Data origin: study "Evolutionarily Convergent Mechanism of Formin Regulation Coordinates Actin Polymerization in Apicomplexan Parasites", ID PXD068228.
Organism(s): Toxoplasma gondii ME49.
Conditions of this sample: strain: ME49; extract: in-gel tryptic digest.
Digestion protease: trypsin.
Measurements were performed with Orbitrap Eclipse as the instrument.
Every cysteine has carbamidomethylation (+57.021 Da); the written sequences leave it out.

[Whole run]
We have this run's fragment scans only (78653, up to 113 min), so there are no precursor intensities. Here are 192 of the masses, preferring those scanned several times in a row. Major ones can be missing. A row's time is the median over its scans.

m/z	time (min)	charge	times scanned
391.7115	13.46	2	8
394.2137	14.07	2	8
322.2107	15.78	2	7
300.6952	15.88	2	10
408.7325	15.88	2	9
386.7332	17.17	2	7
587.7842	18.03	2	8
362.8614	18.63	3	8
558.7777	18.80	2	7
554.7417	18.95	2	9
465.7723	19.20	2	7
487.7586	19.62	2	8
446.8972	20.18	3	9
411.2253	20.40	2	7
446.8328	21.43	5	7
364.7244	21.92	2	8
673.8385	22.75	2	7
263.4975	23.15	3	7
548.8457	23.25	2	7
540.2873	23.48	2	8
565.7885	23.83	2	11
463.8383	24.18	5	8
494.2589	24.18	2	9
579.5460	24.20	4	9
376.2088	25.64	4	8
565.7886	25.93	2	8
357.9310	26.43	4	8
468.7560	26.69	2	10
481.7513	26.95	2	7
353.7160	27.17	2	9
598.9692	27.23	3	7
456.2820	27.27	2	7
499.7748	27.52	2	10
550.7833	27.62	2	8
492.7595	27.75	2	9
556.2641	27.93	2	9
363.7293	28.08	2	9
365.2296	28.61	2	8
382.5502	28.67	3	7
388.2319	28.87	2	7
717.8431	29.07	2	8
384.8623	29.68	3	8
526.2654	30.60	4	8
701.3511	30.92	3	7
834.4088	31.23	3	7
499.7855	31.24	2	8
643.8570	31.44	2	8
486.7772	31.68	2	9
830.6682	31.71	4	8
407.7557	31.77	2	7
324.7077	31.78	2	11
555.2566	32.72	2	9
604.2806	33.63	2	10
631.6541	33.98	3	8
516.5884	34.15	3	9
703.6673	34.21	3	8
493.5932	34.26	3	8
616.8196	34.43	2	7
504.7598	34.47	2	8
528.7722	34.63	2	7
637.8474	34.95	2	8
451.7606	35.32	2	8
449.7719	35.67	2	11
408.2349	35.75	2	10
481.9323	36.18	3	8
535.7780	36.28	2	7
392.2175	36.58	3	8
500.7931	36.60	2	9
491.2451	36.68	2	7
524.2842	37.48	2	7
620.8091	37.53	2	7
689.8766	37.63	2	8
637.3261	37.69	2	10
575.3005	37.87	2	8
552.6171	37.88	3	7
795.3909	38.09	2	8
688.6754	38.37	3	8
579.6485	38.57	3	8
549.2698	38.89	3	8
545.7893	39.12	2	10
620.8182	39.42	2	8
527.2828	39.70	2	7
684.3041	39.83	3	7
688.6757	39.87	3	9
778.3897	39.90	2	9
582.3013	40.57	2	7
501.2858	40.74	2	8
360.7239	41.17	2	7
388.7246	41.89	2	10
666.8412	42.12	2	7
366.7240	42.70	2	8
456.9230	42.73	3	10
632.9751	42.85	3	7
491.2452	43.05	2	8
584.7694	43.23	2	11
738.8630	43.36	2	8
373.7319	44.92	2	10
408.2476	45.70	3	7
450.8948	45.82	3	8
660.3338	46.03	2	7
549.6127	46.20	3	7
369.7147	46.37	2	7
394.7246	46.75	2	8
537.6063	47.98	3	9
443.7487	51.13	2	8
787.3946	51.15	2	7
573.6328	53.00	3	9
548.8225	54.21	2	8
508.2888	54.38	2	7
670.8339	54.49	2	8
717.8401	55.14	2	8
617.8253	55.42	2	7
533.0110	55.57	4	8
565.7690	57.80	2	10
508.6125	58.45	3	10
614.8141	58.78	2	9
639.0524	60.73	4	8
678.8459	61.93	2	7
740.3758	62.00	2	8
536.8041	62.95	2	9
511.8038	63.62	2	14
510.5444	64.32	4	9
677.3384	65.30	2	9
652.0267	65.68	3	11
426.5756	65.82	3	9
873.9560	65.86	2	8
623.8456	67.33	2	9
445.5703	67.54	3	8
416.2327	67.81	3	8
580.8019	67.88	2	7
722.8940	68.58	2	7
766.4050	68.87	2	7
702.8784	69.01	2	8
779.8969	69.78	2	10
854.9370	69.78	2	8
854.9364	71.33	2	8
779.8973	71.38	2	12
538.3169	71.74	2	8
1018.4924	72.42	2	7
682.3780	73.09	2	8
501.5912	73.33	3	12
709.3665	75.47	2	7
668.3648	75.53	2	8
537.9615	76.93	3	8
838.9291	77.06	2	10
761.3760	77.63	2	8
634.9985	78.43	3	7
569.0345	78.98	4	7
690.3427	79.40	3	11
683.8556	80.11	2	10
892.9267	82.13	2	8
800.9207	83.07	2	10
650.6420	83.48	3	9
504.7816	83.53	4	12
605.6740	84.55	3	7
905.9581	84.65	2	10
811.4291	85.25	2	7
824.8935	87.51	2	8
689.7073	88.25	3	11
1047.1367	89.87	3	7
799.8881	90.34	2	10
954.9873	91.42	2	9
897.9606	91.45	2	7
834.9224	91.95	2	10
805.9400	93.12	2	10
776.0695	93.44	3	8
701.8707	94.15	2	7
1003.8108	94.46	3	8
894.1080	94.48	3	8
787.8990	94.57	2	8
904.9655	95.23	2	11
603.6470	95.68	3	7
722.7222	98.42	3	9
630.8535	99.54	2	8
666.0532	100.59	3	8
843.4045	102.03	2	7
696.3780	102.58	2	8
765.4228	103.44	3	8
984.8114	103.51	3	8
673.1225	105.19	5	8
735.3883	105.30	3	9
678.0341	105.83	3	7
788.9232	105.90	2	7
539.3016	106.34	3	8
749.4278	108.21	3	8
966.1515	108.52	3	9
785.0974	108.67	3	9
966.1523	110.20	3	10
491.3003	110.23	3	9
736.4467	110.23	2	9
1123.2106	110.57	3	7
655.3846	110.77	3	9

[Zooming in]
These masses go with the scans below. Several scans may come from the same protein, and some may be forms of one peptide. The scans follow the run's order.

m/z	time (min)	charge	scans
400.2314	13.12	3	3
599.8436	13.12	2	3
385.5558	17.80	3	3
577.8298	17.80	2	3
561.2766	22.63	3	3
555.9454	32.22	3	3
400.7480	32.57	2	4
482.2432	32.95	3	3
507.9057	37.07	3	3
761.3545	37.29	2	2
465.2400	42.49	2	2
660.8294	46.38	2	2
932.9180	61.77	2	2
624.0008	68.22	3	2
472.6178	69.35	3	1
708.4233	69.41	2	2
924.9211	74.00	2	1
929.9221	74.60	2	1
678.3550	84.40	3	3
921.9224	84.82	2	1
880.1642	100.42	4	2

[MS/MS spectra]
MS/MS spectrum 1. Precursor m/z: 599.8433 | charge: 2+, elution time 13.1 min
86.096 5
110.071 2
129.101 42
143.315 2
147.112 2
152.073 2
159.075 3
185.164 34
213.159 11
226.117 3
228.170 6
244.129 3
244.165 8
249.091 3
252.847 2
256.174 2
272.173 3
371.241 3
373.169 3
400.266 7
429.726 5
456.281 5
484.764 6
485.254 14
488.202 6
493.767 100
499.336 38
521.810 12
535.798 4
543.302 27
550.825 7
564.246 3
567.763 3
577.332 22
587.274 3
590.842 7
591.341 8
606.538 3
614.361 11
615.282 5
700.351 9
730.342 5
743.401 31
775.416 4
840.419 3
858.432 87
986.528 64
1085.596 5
Ion assignments: imm. L/I = 86.096 | y1-H2O = 129.101 | y1 = 147.112 | a2 = 185.164 | b2 = 213.159 | int. VK = 228.170 | int. KD = 244.129 | y2 = 244.165 | int. KDE = 373.169 | y3 = 400.266 | b4 = 456.281 | y8-H2O^2+ = 484.764 | y8-NH3^2+ = 485.254 | int. KDED = 488.202 | y8^2+ = 493.767 | y4 = 499.336 | y9^2+ = 543.302 | precursor-H2O^2+ = 590.842 | precursor-H2O^2+ M+1 = 591.341 | y5 = 614.361 | b6 = 700.351 | y6 = 743.401 | y7-H2O = 840.419 | y7 = 858.432 | y8 = 986.528 | y9 = 1085.596
Interpretation: LVKDEDVRPK 0.99
Source protein: Mitotic checkpoint protein, BUB3 family protein (TGME49_245470, A0A125YYJ8)

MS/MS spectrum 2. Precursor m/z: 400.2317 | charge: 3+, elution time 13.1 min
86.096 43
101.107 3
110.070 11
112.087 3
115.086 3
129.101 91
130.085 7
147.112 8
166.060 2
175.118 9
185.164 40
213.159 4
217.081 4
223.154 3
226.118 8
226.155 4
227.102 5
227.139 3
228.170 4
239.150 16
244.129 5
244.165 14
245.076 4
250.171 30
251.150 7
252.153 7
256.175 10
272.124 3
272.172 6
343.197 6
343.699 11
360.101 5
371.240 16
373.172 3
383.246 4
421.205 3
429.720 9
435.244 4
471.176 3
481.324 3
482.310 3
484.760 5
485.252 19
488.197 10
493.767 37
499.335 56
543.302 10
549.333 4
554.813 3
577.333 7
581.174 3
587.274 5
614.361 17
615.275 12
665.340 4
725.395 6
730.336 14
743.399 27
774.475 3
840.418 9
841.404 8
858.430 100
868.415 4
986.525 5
The same neutral mass as scan 1, at another charge and at about the same time. Recurring here: that scan's y2, y4, y5, y6, y7, y8, y8^2+ and y9^2+.
Ion assignments: imm. L/I = 86.096 | imm. K = 101.107 | imm. R-NH3 = 112.087 | y1-H2O = 129.101 | y1-NH3 = 130.085 | y1 = 147.112 | a2 = 185.164 | b2 = 213.159 | int. DE-CO = 217.081 | y2-H2O = 226.155 | y2-NH3 = 227.139 | int. VK = 228.170 | int. KD = 244.129 | y2 = 244.165 | int. DE = 245.076 | y4^2+ = 250.171 | int. VR = 256.175 | int. VKD = 343.197 | int. DED = 360.101 | int. KDE = 373.172 | y7-NH3^2+ = 421.205 | y7^2+ = 429.720 | y4-H2O = 481.324 | y4-NH3 = 482.310 | y8-H2O^2+ = 484.760 | y8-NH3^2+ = 485.252 | int. KDED = 488.197 | y8^2+ = 493.767 | y4 = 499.335 | y9^2+ = 543.302 | y5 = 614.361 | y6-H2O = 725.395 | y6 = 743.399 | y7-H2O = 840.418 | y7-NH3 = 841.404 | y7 = 858.430 | y8 = 986.525
Interpretation: LVKDEDVRPK 0.99
Source protein: Mitotic checkpoint protein, BUB3 family protein (TGME49_245470, A0A125YYJ8)

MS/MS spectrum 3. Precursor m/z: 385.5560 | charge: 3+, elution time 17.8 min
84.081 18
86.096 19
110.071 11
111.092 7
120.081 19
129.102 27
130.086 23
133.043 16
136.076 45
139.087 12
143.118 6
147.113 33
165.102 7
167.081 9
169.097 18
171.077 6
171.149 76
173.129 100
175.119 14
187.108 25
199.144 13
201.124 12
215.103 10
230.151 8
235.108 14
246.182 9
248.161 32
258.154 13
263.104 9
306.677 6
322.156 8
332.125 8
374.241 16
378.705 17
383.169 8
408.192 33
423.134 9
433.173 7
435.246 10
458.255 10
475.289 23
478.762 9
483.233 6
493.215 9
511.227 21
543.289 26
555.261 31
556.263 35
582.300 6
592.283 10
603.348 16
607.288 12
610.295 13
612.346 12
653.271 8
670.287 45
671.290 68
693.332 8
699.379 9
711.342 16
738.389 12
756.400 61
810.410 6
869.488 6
Ion assignments: imm. K-NH3 = 84.081 | imm. L/I = 86.096 | imm. H = 110.071 | y1-H2O = 129.102 | y1-NH3 = 130.086 | y1 = 147.113 | a2 = 171.149 | b2 = 199.144 | y2 = 246.182 | y6^2+ = 306.677 | y4 = 374.241 | y8^2+ = 378.705 | int. GSHT = 383.169 | y9^2+ = 435.246 | y5 = 475.289 | y10^2+ = 478.762 | y6 = 612.346 | y7 = 699.379 | y8-H2O = 738.389 | y8 = 756.400 | y9 = 869.488
Interpretation: VVSLGSHTGAVK 0.99
Source protein: Mitotic checkpoint protein, BUB3 family protein (TGME49_245470, A0A125YYJ8)

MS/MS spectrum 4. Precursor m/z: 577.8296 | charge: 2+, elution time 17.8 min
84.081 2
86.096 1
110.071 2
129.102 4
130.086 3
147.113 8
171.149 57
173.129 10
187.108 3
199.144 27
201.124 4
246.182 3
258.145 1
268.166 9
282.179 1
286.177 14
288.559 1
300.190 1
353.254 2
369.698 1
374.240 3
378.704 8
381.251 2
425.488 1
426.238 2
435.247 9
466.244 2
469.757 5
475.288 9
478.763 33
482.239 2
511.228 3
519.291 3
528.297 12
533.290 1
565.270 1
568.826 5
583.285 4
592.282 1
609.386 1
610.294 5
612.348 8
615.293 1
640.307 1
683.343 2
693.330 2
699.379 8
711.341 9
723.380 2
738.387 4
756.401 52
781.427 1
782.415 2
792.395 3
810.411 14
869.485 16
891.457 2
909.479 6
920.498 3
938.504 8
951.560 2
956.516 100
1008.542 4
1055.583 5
Same neutral mass as scan 3, in a different charge state and at about the same time. Shared peaks include scan 3's y5, y6, y7, y8, y8^2+, y9, y9^2+ and y10^2+.
Ion assignments: imm. K-NH3 = 84.081 | imm. L/I = 86.096 | imm. H = 110.071 | y1-H2O = 129.102 | y1-NH3 = 130.086 | y1 = 147.113 | a2 = 171.149 | int. SL-CO = 173.129 | int. VS = 187.108 | b2 = 199.144 | int. SL = 201.124 | y2 = 246.182 | int. SLG = 258.145 | b3-H2O = 268.166 | b3 = 286.177 | y3-NH3 = 300.190 | y8-H2O^2+ = 369.698 | y4 = 374.240 | y8^2+ = 378.704 | b4-H2O = 381.251 | y9-H2O^2+ = 426.238 | y9^2+ = 435.247 | y10-H2O^2+ = 469.757 | y5 = 475.288 | y10^2+ = 478.763 | y11-H2O^2+ = 519.291 | y11^2+ = 528.297 | precursor-H2O^2+ = 568.826 | y6 = 612.348 | y7 = 699.379 | y8-H2O = 738.387 | y8 = 756.401 | b8 = 781.427 | y9 = 869.485 | b10 = 909.479 | y10-H2O = 938.504 | y10 = 956.516 | b11 = 1008.542 | y11 = 1055.583
Interpretation: VVSLGSHTGAVK 0.99
Source protein: Mitotic checkpoint protein, BUB3 family protein (TGME49_245470, A0A125YYJ8)

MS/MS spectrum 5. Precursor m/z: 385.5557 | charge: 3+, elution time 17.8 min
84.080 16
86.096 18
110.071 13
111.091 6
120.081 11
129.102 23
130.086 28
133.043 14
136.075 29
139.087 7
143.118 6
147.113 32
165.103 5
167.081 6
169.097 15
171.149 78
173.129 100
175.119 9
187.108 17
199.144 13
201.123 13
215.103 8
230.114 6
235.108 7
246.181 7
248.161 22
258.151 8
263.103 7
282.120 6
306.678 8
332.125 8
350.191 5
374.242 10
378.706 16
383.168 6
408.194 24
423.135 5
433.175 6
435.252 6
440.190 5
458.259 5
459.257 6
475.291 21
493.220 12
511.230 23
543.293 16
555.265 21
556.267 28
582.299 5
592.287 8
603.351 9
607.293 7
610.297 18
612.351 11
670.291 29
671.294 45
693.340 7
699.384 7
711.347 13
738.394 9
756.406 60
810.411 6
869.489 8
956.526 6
The same neutral mass as scan 4, in a different charge state and at about the same time. The peaks in common include that scan's y5, y6, y7, y8, y8^2+, y9, y9^2+ and y10.
Ion assignments: imm. K-NH3 = 84.080 | imm. L/I = 86.096 | imm. H = 110.071 | y1-H2O = 129.102 | y1-NH3 = 130.086 | y1 = 147.113 | a2 = 171.149 | b2 = 199.144 | int. TGA = 230.114 | y2 = 246.181 | int. GSH = 282.120 | y6^2+ = 306.678 | y7^2+ = 350.191 | y4 = 374.242 | y8^2+ = 378.706 | int. GSHT = 383.168 | y9^2+ = 435.252 | y5-NH3 = 458.259 | y5 = 475.291 | y6 = 612.351 | y7 = 699.384 | y8-H2O = 738.394 | y8 = 756.406 | y9 = 869.489 | y10 = 956.526
Interpretation: VVSLGSHTGAVK 0.99
Source protein: Mitotic checkpoint protein, BUB3 family protein (TGME49_245470, A0A125YYJ8)

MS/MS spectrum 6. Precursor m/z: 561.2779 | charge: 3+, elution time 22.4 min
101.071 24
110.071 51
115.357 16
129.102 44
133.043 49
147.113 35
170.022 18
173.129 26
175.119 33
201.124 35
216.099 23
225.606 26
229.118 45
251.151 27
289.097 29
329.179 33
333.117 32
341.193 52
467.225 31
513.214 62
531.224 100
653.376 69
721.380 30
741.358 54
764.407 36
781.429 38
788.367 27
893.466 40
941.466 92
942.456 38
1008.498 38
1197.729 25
Ion assignments: imm. Q = 101.071 | imm. H = 110.071 | y1-H2O = 129.102 | imm. C(cam) = 133.043 | y1 = 147.113 | int. QS = 216.099 | int. LH = 251.151 | int. CQ = 289.097 | y3 = 341.193 | b5-CH4SO = 467.225 | b5-H2O = 513.214 | b5 = 531.224 | y6 = 653.376 | b7 = 741.358 | y7-NH3 = 764.407 | y7 = 781.429 | y8 = 941.466
Interpretation: M(ox)PQSAPICQAQLHGK 0.90
Source protein: Mitotic checkpoint protein, BUB3 family protein (TGME49_245470, A0A125YYJ8)

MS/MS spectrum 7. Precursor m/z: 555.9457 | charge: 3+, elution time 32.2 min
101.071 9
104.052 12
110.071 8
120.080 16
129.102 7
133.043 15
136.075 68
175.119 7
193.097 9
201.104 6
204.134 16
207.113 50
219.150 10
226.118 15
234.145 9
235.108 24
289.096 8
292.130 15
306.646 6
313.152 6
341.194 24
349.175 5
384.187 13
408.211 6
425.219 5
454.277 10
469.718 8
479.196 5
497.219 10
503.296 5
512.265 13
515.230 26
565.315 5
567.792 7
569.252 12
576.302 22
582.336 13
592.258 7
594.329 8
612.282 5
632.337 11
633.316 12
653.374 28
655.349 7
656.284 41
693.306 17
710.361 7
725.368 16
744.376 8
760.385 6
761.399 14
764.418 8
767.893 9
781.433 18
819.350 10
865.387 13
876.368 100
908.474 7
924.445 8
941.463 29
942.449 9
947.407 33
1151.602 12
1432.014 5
Compared with scan 6, this peptide measures about 16.00 Da lighter. Recurring here: that scan's y3, y6, y7 and y8. Shifted by that mass: scan 6's b5 to 515.230, b7 to 725.368.
Ion assignments: imm. Q = 101.071 | imm. M = 104.052 | imm. H = 110.071 | y1-H2O = 129.102 | imm. C(cam) = 133.043 | a2 = 201.104 | y2 = 204.134 | int. PQS = 313.152 | y3 = 341.194 | int. PQSA = 384.187 | y4 = 454.277 | b5-H2O = 497.219 | y14^3+ = 512.265 | b5 = 515.230 | y5-NH3 = 565.315 | y10-NH3^2+ = 567.792 | y10^2+ = 576.302 | y5 = 582.336 | int. PQSAPI = 594.329 | b6 = 612.282 | y6 = 653.374 | y13-H2O^2+ = 710.361 | b7 = 725.368 | y14^2+ = 767.893 | y7 = 781.433 | y8-NH3 = 924.445 | y8 = 941.463 | y10 = 1151.602
Interpretation: MPQSAPICQAQLHGK 0.99
Source protein: Mitotic checkpoint protein, BUB3 family protein (TGME49_245470, A0A125YYJ8)
Further peaks fit a co-eluting peptide: YAGYSSCFR (2+, m/z 555.74): y1 = 175.119 | b2 = 235.108 | b3 = 292.130 | y4 = 569.252 | y5 = 656.284 | y6 = 819.350 | y7 = 876.368 | y8 = 947.407

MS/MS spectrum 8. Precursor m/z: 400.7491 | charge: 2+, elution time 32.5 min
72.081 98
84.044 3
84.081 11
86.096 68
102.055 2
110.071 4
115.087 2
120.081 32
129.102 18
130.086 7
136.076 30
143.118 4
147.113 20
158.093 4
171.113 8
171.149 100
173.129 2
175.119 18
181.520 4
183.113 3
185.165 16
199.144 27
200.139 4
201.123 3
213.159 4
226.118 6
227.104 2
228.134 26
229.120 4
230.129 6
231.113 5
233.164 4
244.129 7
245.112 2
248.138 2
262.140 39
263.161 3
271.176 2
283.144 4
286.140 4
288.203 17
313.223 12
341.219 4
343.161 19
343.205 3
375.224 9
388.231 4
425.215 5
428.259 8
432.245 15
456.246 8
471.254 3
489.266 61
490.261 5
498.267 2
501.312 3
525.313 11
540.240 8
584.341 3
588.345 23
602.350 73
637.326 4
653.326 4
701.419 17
Ion assignments: imm. V = 72.081 | imm. K-NH3 = 84.081 | imm. L/I = 86.096 | y1-H2O = 129.102 | y1-NH3 = 130.086 | int. IG-CO = 143.118 | y1 = 147.113 | int. IG = 171.113 | a2 = 171.149 | int. VI-CO = 185.165 | b2 = 199.144 | int. LD-CO = 201.123 | int. VI = 213.159 | int. IGG = 228.134 | int. LD = 229.120 | y2-H2O = 244.129 | y2-NH3 = 245.112 | y2 = 262.140 | int. GLD = 286.140 | int. IGGL = 341.219 | int. GGLD = 343.161 | y3 = 375.224 | y4 = 432.245 | y5-H2O = 471.254 | y5 = 489.266 | y6-H2O = 584.341 | y6 = 602.350 | y7 = 701.419
Interpretation: VVIGGLDK 0.99
Source protein: Mitotic checkpoint protein, BUB3 family protein (TGME49_245470, A0A125YYJ8)

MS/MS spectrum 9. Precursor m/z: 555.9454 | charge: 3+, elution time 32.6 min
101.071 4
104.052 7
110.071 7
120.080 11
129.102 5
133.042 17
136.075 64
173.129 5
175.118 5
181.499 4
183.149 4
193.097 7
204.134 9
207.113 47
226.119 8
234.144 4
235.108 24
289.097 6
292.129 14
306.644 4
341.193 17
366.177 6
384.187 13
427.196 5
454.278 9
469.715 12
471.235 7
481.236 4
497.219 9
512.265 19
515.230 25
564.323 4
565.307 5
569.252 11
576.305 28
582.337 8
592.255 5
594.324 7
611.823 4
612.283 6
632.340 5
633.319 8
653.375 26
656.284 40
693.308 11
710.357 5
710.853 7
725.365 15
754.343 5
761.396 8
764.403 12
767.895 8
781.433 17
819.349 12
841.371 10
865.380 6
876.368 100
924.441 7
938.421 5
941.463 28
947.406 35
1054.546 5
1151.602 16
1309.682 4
Same precursor as scan 7 and at about the same time. Shared peaks include that scan's y5, y6, y7, y8, y10, y10^2+, y14^2+ and y14^3+.
Ion assignments: imm. Q = 101.071 | imm. M = 104.052 | imm. H = 110.071 | y1-H2O = 129.102 | imm. C(cam) = 133.042 | y2 = 204.134 | y3 = 341.193 | int. PQSA = 384.187 | y4 = 454.278 | y8^2+ = 471.235 | b5-H2O = 497.219 | y14^3+ = 512.265 | b5 = 515.230 | y5-NH3 = 565.307 | y10^2+ = 576.305 | y5 = 582.337 | int. PQSAPI = 594.324 | y11^2+ = 611.823 | b6 = 612.283 | y6 = 653.375 | y13-H2O^2+ = 710.357 | y13-NH3^2+ = 710.853 | b7 = 725.365 | y7-NH3 = 764.403 | y14^2+ = 767.895 | y7 = 781.433 | y8-NH3 = 924.441 | y8 = 941.463 | y9 = 1054.546 | y10 = 1151.602 | y12 = 1309.682
Interpretation: MPQSAPICQAQLHGK 0.99
Source protein: Mitotic checkpoint protein, BUB3 family protein (TGME49_245470, A0A125YYJ8)
Further peaks fit a co-eluting peptide: YAGYSSCFR (2+, m/z 555.74): y1 = 175.118 | b2 = 235.108 | b3 = 292.129 | y4 = 569.252 | y5 = 656.284 | y6 = 819.349 | y7 = 876.368 | y8 = 947.406

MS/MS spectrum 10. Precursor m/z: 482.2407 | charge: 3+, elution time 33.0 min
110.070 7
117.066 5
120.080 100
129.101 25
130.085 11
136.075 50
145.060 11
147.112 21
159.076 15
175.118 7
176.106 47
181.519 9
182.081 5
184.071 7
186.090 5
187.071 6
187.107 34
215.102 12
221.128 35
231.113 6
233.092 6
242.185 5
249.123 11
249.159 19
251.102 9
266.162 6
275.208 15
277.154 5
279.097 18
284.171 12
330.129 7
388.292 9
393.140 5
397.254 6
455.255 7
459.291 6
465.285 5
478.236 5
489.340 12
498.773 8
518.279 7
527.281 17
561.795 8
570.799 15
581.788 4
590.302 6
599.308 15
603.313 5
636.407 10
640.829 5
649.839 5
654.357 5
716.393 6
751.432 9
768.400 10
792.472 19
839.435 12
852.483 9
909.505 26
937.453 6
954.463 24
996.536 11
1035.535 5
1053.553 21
Ion assignments: imm. H = 110.070 | y1-H2O = 129.101 | y1-NH3 = 130.085 | imm. Y = 136.075 | y1 = 147.112 | a2 = 249.159 | y2-H2O = 266.162 | b2 = 277.154 | y2 = 284.171 | int. DVD = 330.129 | y3 = 397.254 | y5 = 654.357 | y6 = 768.400 | y7 = 839.435 | y8 = 954.463
Interpretation: IYDVDANEQLHK 0.99
Source protein: Mitotic checkpoint protein, BUB3 family protein (TGME49_245470, A0A125YYJ8)

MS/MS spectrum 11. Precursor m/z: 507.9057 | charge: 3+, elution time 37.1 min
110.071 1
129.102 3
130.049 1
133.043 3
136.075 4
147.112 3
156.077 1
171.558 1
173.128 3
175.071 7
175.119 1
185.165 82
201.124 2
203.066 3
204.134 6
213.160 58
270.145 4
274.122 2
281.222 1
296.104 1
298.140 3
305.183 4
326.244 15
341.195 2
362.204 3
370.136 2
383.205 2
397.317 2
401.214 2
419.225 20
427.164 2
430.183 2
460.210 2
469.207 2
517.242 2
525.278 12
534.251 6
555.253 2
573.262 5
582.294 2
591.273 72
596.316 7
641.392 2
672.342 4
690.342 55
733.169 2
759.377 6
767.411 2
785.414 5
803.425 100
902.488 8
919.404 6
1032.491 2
Ion assignments: imm. H = 110.071 | y1-H2O = 129.102 | imm. C(cam) = 133.043 | imm. Y = 136.075 | y1 = 147.112 | a2 = 175.071 | b2 = 203.066 | y2 = 204.134 | b3-H2O = 298.140 | y3 = 341.195 | y8^2+ = 460.210 | y5 = 525.278 | y6 = 596.316 | y7 = 759.377 | y8 = 919.404 | y9 = 1032.491
Interpretation: DSISSLCYAPSHGK 0.90
Source protein: Mitotic checkpoint protein, BUB3 family protein (TGME49_245470, A0A125YYJ8)

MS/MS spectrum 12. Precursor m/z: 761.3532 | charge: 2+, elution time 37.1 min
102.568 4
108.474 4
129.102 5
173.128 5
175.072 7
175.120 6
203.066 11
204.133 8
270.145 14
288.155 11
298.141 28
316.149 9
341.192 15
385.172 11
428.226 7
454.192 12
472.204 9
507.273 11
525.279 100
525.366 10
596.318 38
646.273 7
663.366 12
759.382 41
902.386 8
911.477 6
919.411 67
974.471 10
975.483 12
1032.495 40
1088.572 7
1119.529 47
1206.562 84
The same neutral mass as scan 11, at another charge and at about the same time. Shared peaks include that scan's b2, y2, y3, y5, y6, y7, y8 and y9.
Ion assignments: y1-H2O = 129.102 | a2 = 175.072 | b2 = 203.066 | y2 = 204.133 | a3 = 288.155 | b3-H2O = 298.141 | b3 = 316.149 | y3 = 341.192 | b4-H2O = 385.172 | y4 = 428.226 | b5-H2O = 472.204 | y5-H2O = 507.273 | y5 = 525.279 | y6 = 596.318 | y7 = 759.382 | y8-NH3 = 902.386 | y8 = 919.411 | y9 = 1032.495 | y10 = 1119.529 | y11 = 1206.562
Interpretation: DSISSLCYAPSHGK 0.99
Source protein: Mitotic checkpoint protein, BUB3 family protein (TGME49_245470, A0A125YYJ8)

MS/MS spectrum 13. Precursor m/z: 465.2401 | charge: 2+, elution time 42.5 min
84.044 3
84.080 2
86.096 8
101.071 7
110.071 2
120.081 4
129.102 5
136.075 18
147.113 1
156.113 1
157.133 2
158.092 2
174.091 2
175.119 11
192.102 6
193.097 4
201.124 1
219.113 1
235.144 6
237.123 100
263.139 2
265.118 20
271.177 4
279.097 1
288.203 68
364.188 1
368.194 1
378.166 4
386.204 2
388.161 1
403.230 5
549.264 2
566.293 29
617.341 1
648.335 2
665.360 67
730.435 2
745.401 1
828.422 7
Ion assignments: imm. L/I = 86.096 | imm. Y = 136.075 | y1-NH3 = 158.092 | y1 = 175.119 | int. YV-CO = 235.144 | a2 = 237.123 | int. YV = 263.139 | b2 = 265.118 | y2-NH3 = 271.177 | int. YD = 279.097 | y2 = 288.203 | b3 = 364.188 | int. VYD = 378.166 | y3-NH3 = 386.204 | y3 = 403.230 | y4-NH3 = 549.264 | y4 = 566.293 | y5-NH3 = 648.335 | y5 = 665.360 | y6 = 828.422
Interpretation: TYVYDLR 0.99
Source protein: Mitotic checkpoint protein, BUB3 family protein (TGME49_245470, A0A125YYJ8)

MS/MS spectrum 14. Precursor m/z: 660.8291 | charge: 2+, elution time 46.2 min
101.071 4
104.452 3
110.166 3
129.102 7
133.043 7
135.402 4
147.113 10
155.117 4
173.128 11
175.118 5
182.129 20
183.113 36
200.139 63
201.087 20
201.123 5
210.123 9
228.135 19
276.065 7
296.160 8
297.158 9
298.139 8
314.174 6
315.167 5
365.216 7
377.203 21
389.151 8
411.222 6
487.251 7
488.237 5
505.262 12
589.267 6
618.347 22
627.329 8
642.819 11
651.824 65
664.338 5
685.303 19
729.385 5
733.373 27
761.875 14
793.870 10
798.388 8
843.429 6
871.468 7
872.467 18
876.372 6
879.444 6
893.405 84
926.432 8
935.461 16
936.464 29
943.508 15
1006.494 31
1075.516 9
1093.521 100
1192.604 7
Ion assignments: a1 = 101.071 | y1-H2O = 129.102 | imm. C(cam) = 133.043 | y1 = 147.113 | int. SL-CO = 173.128 | int. SL-H2O = 183.113 | a2 = 200.139 | int. SL = 201.123 | b2-H2O = 210.123 | b2 = 228.135 | int. CD = 276.065 | b3-H2O = 297.158 | b3-NH3 = 298.139 | b3 = 315.167 | y3 = 377.203 | int. LCD = 389.151 | b4-NH3 = 411.222 | y4-H2O = 487.251 | y4-NH3 = 488.237 | y4 = 505.262 | y5 = 618.347 | precursor-H2O^2+ = 651.824 | b6-H2O = 685.303 | y6 = 733.373 | b7-H2O = 798.388 | y7-NH3 = 876.372 | y7 = 893.405 | y8 = 1006.494 | y9-H2O = 1075.516 | y9 = 1093.521
Interpretation: QVSLCDLQTEK 0.99
Source protein: Mitotic checkpoint protein, BUB3 family protein (TGME49_245470, A0A125YYJ8)

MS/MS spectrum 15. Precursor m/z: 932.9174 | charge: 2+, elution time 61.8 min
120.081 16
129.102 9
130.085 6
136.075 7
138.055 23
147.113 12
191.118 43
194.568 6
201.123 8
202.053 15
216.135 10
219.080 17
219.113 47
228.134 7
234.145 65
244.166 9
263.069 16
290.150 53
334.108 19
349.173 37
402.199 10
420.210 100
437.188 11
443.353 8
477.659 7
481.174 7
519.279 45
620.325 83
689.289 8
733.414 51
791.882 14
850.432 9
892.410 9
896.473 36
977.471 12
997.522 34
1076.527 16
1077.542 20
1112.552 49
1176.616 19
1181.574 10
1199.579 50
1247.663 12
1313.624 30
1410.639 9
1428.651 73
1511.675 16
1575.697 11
Ion assignments: imm. F = 120.081 | y1-H2O = 129.102 | y1-NH3 = 130.085 | imm. Y = 136.075 | y1 = 147.113 | a2 = 191.118 | int. TV = 201.123 | y2-H2O = 216.135 | int. AM(ox) = 219.080 | b2 = 219.113 | y2 = 234.145 | int. M(ox)D = 263.069 | b3 = 290.150 | int. AM(ox)D = 334.108 | y3 = 349.173 | y4-H2O = 402.199 | y4 = 420.210 | b4 = 437.188 | int. FAM(ox)D = 481.174 | y5 = 519.279 | y6 = 620.325 | b7-CH4SO = 689.289 | y7 = 733.414 | y8 = 896.473 | y9 = 997.522 | y10 = 1112.552 | y11-H2O = 1181.574 | y11 = 1199.579 | y12 = 1313.624 | y13-H2O = 1410.639 | y13 = 1428.651 | y14 = 1575.697
Interpretation: AFAM(ox)DNSDTYLTVADSK 0.99
Source protein: Mitotic checkpoint protein, BUB3 family protein (TGME49_245470, A0A125YYJ8)

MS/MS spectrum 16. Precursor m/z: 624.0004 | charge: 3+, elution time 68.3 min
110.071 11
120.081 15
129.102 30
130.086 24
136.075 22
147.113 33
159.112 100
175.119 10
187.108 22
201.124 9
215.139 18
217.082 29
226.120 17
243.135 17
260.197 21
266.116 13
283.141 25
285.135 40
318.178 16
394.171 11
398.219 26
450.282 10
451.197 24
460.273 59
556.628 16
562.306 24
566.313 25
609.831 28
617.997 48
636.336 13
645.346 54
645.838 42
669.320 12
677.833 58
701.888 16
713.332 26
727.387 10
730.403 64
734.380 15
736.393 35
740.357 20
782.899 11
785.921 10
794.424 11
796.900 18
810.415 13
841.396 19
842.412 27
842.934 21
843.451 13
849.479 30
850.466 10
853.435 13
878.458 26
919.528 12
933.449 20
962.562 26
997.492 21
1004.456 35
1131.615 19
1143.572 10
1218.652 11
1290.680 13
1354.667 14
Ion assignments: imm. F = 120.081 | y1-H2O = 129.102 | y1-NH3 = 130.086 | y1 = 147.113 | int. PQ = 226.120 | y2 = 260.197 | b3-NH3 = 266.116 | b3 = 283.141 | b4-NH3 = 394.171 | b5-NH3 = 451.197 | y7^2+ = 460.273 | y15^3+ = 562.306 | y9^2+ = 566.313 | y10^2+ = 609.831 | precursor-H2O^3+ = 617.997 | y11-H2O^2+ = 636.336 | y11^2+ = 645.346 | y12^2+ = 701.888 | y13^2+ = 730.403 | b14-H2O^2+ = 740.357 | y14-NH3^2+ = 785.921 | y14^2+ = 794.424 | b15-H2O^2+ = 796.900 | b16-H2O^2+ = 853.435 | y7 = 919.528 | b10-H2O = 933.449 | y9 = 1131.615 | y10 = 1218.652
Interpretation: QGPQGLASPDFRDQILK 0.99
Source protein: Mitotic checkpoint protein, BUB3 family protein (TGME49_245470, A0A125YYJ8)

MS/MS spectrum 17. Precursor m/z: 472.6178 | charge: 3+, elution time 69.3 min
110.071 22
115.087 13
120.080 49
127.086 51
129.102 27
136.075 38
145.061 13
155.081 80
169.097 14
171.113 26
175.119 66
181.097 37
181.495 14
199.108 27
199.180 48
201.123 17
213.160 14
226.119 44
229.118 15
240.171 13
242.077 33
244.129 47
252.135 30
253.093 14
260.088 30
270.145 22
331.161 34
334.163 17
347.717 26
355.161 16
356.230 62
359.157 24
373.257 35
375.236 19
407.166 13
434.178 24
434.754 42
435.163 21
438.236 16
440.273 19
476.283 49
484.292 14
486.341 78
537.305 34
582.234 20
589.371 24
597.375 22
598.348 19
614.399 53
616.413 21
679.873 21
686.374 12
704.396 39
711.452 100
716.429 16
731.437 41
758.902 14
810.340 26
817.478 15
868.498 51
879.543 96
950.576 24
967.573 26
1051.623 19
Ion assignments: a2 = 127.086 | b2 = 155.081 | y1 = 175.119 | a3 = 240.171 | int. PTA-H2O = 252.135 | int. PTA = 270.145 | y6-NH3^2+ = 347.717 | y6^2+ = 356.230 | y3 = 373.257 | int. PTAPA = 438.236 | y8^2+ = 440.273 | y4 = 486.341 | b6 = 537.305 | y5-NH3 = 597.375 | y5 = 614.399 | y6 = 711.452 | y8 = 879.543 | y9 = 950.576 | y10 = 1051.623
Interpretation: GPIPTAPAPQIVVR 0.99
Source protein: Mitotic checkpoint protein, BUB3 family protein (TGME49_245470, A0A125YYJ8)

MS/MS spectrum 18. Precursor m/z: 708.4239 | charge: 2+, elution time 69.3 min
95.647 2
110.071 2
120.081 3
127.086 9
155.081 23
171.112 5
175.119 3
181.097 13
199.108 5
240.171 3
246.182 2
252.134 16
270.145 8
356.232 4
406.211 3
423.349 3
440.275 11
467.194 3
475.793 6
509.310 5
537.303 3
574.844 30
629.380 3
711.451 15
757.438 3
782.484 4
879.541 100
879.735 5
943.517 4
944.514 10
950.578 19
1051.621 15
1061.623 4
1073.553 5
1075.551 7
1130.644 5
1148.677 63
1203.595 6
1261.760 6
Same neutral mass as scan 17, in a different charge state and at about the same time. Recurring here: scan 17's b2, b6, y1, y6, y8, y8^2+, y9 and y10.
Ion assignments: a2 = 127.086 | b2 = 155.081 | int. PT-CO = 171.112 | y1 = 175.119 | int. PT-H2O = 181.097 | int. PT = 199.108 | a3 = 240.171 | int. PTA-H2O = 252.134 | int. PTA = 270.145 | y3-NH3 = 356.232 | y8^2+ = 440.275 | y9^2+ = 475.793 | a6 = 509.310 | b6 = 537.303 | y11^2+ = 574.844 | y6 = 711.451 | y7 = 782.484 | y8 = 879.541 | y9 = 950.578 | y10 = 1051.621 | y11 = 1148.677 | y12 = 1261.760
Interpretation: GPIPTAPAPQIVVR 0.99
Source protein: Mitotic checkpoint protein, BUB3 family protein (TGME49_245470, A0A125YYJ8)

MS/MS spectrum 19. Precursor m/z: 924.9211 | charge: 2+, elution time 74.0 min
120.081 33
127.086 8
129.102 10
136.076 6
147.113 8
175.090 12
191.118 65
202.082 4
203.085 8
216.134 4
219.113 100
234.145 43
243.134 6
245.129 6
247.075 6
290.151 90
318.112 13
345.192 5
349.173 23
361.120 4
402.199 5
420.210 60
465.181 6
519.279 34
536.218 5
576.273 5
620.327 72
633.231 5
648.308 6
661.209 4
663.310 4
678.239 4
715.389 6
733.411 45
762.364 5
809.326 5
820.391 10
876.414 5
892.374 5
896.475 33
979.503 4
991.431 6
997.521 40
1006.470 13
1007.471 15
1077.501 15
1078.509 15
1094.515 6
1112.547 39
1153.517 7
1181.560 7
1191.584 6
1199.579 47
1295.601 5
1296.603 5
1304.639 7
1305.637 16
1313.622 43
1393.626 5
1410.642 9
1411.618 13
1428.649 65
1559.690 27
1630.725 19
Compared with scan 15, this peptide measures about 15.99 Da lighter. The peaks in common include that scan's y6, y7, y8, y9, y10, y11, y12 and y13. Shifted by that mass: scan 15's y14 to 1559.690.
Ion assignments: imm. F = 120.081 | y1-H2O = 129.102 | imm. Y = 136.076 | y1 = 147.113 | int. AM-CO = 175.090 | a2 = 191.118 | int. NS = 202.082 | int. AM = 203.085 | y2-H2O = 216.134 | b2 = 219.113 | y2 = 234.145 | int. MD = 247.075 | b3 = 290.151 | int. AMD = 318.112 | y3 = 349.173 | int. MDN = 361.120 | y4-H2O = 402.199 | y4 = 420.210 | int. FAMD = 465.181 | y5 = 519.279 | b5 = 536.218 | y6 = 620.327 | b6-NH3 = 633.231 | y12-H2O^2+ = 648.308 | y7 = 733.411 | y8 = 896.475 | y9-H2O = 979.503 | y9 = 997.521 | y10 = 1112.547 | y11-H2O = 1181.560 | y11 = 1199.579 | y12-H2O = 1295.601 | y12-NH3 = 1296.603 | y12 = 1313.622 | y13-H2O = 1410.642 | b13-H2O = 1411.618 | y13 = 1428.649 | y14 = 1559.690 | y15 = 1630.725
Interpretation: AFAMDNSDTYLTVADSK 0.99
Source protein: Mitotic checkpoint protein, BUB3 family protein (TGME49_245470, A0A125YYJ8)

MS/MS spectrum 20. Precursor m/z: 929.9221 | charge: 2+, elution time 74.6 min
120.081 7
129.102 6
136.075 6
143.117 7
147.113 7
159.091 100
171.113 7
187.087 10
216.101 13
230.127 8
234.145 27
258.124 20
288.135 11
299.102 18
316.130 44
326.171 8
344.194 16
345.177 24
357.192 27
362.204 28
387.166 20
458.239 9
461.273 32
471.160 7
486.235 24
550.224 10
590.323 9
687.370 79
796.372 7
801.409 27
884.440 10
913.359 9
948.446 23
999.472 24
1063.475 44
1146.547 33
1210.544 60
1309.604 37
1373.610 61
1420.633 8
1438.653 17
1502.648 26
Ion assignments: imm. F = 120.081 | y1-H2O = 129.102 | imm. Y = 136.075 | a2 = 143.117 | y1 = 147.113 | imm. W = 159.091 | b2 = 171.113 | int. AW-CO = 230.127 | y2 = 234.145 | int. AW = 258.124 | int. WE-CO = 288.135 | int. WE = 316.130 | int. PEV = 326.171 | y3-H2O = 344.194 | y3-NH3 = 345.177 | b3 = 357.192 | y3 = 362.204 | int. AWE = 387.166 | a4 = 458.239 | y4 = 461.273 | b4 = 486.235 | y6 = 687.370 | b6 = 796.372 | y7 = 801.409 | y8 = 948.446 | y9-CH4SO = 999.472 | y9 = 1063.475 | y10-CH4SO = 1146.547 | y10 = 1210.544 | y11-CH4SO = 1309.604 | y11 = 1373.610 | y12-CH4SO = 1438.653 | y12 = 1502.648
Interpretation: VAWEYFDM(ox)NPEVQSK 0.99
Source protein: Mitotic checkpoint protein, BUB3 family protein (TGME49_245470, A0A125YYJ8)

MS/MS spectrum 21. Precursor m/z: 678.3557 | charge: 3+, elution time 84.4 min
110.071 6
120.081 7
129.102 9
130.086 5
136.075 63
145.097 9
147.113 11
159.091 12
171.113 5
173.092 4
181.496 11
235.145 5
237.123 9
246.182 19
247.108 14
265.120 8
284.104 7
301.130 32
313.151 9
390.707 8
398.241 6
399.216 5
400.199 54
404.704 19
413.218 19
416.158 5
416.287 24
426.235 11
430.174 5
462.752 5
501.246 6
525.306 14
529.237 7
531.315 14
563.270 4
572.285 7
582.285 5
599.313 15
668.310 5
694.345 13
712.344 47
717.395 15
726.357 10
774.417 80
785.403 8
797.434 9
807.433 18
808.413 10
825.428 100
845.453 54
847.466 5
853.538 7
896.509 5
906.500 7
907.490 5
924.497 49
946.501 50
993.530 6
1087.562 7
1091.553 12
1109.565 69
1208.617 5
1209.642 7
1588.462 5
Ion assignments: imm. H = 110.071 | y1-H2O = 129.102 | y1-NH3 = 130.086 | imm. Y = 136.075 | int. TA-CO = 145.097 | y1 = 147.113 | imm. W = 159.091 | int. GI = 171.113 | int. TA = 173.092 | int. YT-CO = 237.123 | y2 = 246.182 | int. YT-H2O = 247.108 | int. YT = 265.120 | b2 = 301.130 | int. PTN = 313.151 | b3 = 400.199 | b7-NH3^2+ = 404.704 | b7^2+ = 413.218 | int. GWDG = 416.158 | y4 = 416.287 | int. PTNL = 426.235 | int. AGWD = 430.174 | b8^2+ = 462.752 | int. PTNLV = 525.306 | y5 = 531.315 | b6 = 712.344 | y6 = 717.395 | y7 = 774.417 | a7 = 797.434 | b7 = 825.428 | y8 = 845.453 | b8 = 924.497 | y9 = 946.501 | b9 = 1087.562 | y10-H2O = 1091.553 | y10 = 1109.565
Interpretation: YHVPTNLVYTAGWDGIVK 0.99
Source protein: Mitotic checkpoint protein, BUB3 family protein (TGME49_245470, A0A125YYJ8)

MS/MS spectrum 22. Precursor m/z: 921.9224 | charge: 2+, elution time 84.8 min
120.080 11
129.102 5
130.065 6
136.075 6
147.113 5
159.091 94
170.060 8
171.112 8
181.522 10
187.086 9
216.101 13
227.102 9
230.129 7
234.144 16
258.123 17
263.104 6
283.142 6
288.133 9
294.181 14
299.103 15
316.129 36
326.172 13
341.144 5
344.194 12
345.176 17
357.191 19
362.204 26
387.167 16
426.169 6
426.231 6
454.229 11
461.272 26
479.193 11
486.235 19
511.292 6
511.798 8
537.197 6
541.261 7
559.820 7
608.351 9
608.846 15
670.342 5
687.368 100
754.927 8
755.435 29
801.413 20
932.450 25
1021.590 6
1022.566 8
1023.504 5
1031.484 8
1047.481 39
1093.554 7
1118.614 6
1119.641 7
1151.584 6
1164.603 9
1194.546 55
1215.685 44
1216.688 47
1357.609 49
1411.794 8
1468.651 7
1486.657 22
Relative to scan 20, the neutral mass is about 16.00 Da lighter. Recurring here: that scan's b3, b4, y1, y2, y3, y4, y6 and y7. Moved by the same mass: that scan's y8 to 932.450, y9 to 1047.481, y10 to 1194.546, y11 to 1357.609, y12 to 1486.657.
Ion assignments: imm. F = 120.080 | y1-H2O = 129.102 | imm. Y = 136.075 | y1 = 147.113 | imm. W = 159.091 | b2 = 171.112 | int. PE = 227.102 | int. AW-CO = 230.129 | y2 = 234.144 | int. AW = 258.123 | int. FD = 263.104 | int. WE-CO = 288.133 | int. WE = 316.129 | int. PEV = 326.172 | int. NPE = 341.144 | y3-H2O = 344.194 | y3-NH3 = 345.176 | b3 = 357.191 | y3 = 362.204 | int. AWE = 387.167 | int. YFD = 426.169 | int. PEVQ = 454.229 | y4 = 461.272 | int. WEY = 479.193 | b4 = 486.235 | int. PEVQS = 541.261 | y6-NH3 = 670.342 | y6 = 687.368 | y7 = 801.413 | y8 = 932.450 | y9 = 1047.481 | y10 = 1194.546 | y11 = 1357.609 | y12-H2O = 1468.651 | y12 = 1486.657
Interpretation: VAWEYFDMNPEVQSK 0.99
Source protein: Mitotic checkpoint protein, BUB3 family protein (TGME49_245470, A0A125YYJ8)

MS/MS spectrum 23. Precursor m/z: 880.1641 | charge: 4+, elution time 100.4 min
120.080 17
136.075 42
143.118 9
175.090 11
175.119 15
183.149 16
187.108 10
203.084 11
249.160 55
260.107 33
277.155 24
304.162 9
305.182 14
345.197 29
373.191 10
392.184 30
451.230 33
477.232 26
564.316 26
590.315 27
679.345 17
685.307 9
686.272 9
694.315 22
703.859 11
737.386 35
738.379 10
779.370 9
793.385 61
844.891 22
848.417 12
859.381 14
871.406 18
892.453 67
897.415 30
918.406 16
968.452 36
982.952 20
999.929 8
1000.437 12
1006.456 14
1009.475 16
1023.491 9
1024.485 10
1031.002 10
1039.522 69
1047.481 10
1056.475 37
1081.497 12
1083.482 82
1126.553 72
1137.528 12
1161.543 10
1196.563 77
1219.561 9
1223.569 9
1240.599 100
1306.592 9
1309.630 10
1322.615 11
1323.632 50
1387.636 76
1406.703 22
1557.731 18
Ion assignments: imm. F = 120.080 | imm. Y = 136.075 | a2 = 249.160 | b2 = 277.155 | y3 = 305.182 | b3 = 392.184 | y5 = 477.232 | y6 = 590.315 | y13^2+ = 703.859 | y7 = 737.386 | y8 = 897.415 | y9 = 968.452 | b16^2+ = 982.952 | b17-H2O^2+ = 1047.481 | b17^2+ = 1056.475 | y10 = 1083.482 | b10 = 1161.543 | y11 = 1196.563 | y13 = 1406.703
Interpretation: IYDVDANEQLHKFEFDM(ox)PLLDACFLGDSAK 0.90
Source protein: Mitotic checkpoint protein, BUB3 family protein (TGME49_245470, A0A125YYJ8)

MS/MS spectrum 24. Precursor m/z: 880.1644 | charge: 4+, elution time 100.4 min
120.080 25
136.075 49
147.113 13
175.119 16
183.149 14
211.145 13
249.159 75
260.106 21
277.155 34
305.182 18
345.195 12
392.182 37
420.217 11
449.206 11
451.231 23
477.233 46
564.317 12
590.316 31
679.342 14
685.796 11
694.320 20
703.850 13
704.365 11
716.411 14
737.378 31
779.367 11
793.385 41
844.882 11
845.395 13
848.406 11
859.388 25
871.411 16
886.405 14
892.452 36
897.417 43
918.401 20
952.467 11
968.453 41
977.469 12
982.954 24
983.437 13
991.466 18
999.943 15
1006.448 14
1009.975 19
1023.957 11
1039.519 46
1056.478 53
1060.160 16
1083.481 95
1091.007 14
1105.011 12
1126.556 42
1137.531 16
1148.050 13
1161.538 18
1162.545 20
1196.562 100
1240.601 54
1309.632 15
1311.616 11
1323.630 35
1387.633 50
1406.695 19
The same precursor as scan 23 and at about the same time. The peaks in common include scan 23's y6, y7, y8, y9, y10, y11, y13 and y13^2+.
Ion assignments: imm. F = 120.080 | imm. Y = 136.075 | y1 = 147.113 | int. PL-CO = 183.149 | int. PL = 211.145 | a2 = 249.159 | b2 = 277.155 | y3 = 305.182 | b3 = 392.182 | y4 = 420.217 | y8^2+ = 449.206 | y5 = 477.233 | y6 = 590.316 | y13^2+ = 703.850 | y7 = 737.378 | y8 = 897.417 | y9 = 968.453 | b16^2+ = 982.954 | b17^2+ = 1056.478 | y10 = 1083.481 | b18^2+ = 1105.011 | b10 = 1161.538 | b10 M+1 = 1162.545 | y11 = 1196.562 | y12 = 1309.632 | y13 = 1406.695
Interpretation: IYDVDANEQLHKFEFDM(ox)PLLDACFLGDSAK 0.99
Source protein: Mitotic checkpoint protein, BUB3 family protein (TGME49_245470, A0A125YYJ8)

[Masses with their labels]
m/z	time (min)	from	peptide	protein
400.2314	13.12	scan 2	LVKDEDVRPK	Mitotic checkpoint protein, BUB3 family protein (A0A125YYJ8)
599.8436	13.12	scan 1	LVKDEDVRPK	Mitotic checkpoint protein, BUB3 family protein (A0A125YYJ8)
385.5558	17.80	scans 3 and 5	VVSLGSHTGAVK	Mitotic checkpoint protein, BUB3 family protein (A0A125YYJ8)
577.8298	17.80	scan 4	VVSLGSHTGAVK	Mitotic checkpoint protein, BUB3 family protein (A0A125YYJ8)
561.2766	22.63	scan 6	M(ox)PQSAPICQAQLHGK	Mitotic checkpoint protein, BUB3 family protein (A0A125YYJ8)
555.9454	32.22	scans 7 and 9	MPQSAPICQAQLHGK	Mitotic checkpoint protein, BUB3 family protein (A0A125YYJ8)
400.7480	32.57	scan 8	VVIGGLDK	Mitotic checkpoint protein, BUB3 family protein (A0A125YYJ8)
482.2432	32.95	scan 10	IYDVDANEQLHK	Mitotic checkpoint protein, BUB3 family protein (A0A125YYJ8)
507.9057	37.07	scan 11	DSISSLCYAPSHGK	Mitotic checkpoint protein, BUB3 family protein (A0A125YYJ8)
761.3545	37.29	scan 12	DSISSLCYAPSHGK	Mitotic checkpoint protein, BUB3 family protein (A0A125YYJ8)
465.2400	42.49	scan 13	TYVYDLR	Mitotic checkpoint protein, BUB3 family protein (A0A125YYJ8)
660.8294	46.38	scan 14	QVSLCDLQTEK	Mitotic checkpoint protein, BUB3 family protein (A0A125YYJ8)
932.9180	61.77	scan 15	AFAM(ox)DNSDTYLTVADSK	Mitotic checkpoint protein, BUB3 family protein (A0A125YYJ8)
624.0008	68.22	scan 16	QGPQGLASPDFRDQILK	Mitotic checkpoint protein, BUB3 family protein (A0A125YYJ8)
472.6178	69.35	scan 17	GPIPTAPAPQIVVR	Mitotic checkpoint protein, BUB3 family protein (A0A125YYJ8)
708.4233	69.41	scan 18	GPIPTAPAPQIVVR	Mitotic checkpoint protein, BUB3 family protein (A0A125YYJ8)
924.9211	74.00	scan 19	AFAMDNSDTYLTVADSK	Mitotic checkpoint protein, BUB3 family protein (A0A125YYJ8)
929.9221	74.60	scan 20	VAWEYFDM(ox)NPEVQSK	Mitotic checkpoint protein, BUB3 family protein (A0A125YYJ8)
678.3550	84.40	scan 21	YHVPTNLVYTAGWDGIVK	Mitotic checkpoint protein, BUB3 family protein (A0A125YYJ8)
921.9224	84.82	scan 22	VAWEYFDMNPEVQSK	Mitotic checkpoint protein, BUB3 family protein (A0A125YYJ8)
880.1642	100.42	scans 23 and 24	IYDVDANEQLHKFEFDM(ox)PLLDACFLGDSAK	Mitotic checkpoint protein, BUB3 family protein (A0A125YYJ8)

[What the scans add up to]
- Scans 1, 2, 3, 4, 5, 6, 7, 8, 9, 10, 11, 12, 13, 14, 15, 16, 17, 18, 19, 20, 21, 22, 23 and 24: 14 peptides of Mitotic checkpoint protein, BUB3 family protein (TGME49_245470, A0A125YYJ8). These scans cover residues 11-24, 38-98, 102-119, 125-156, 159-182, 206-220 and 305-328 of its 332 residues.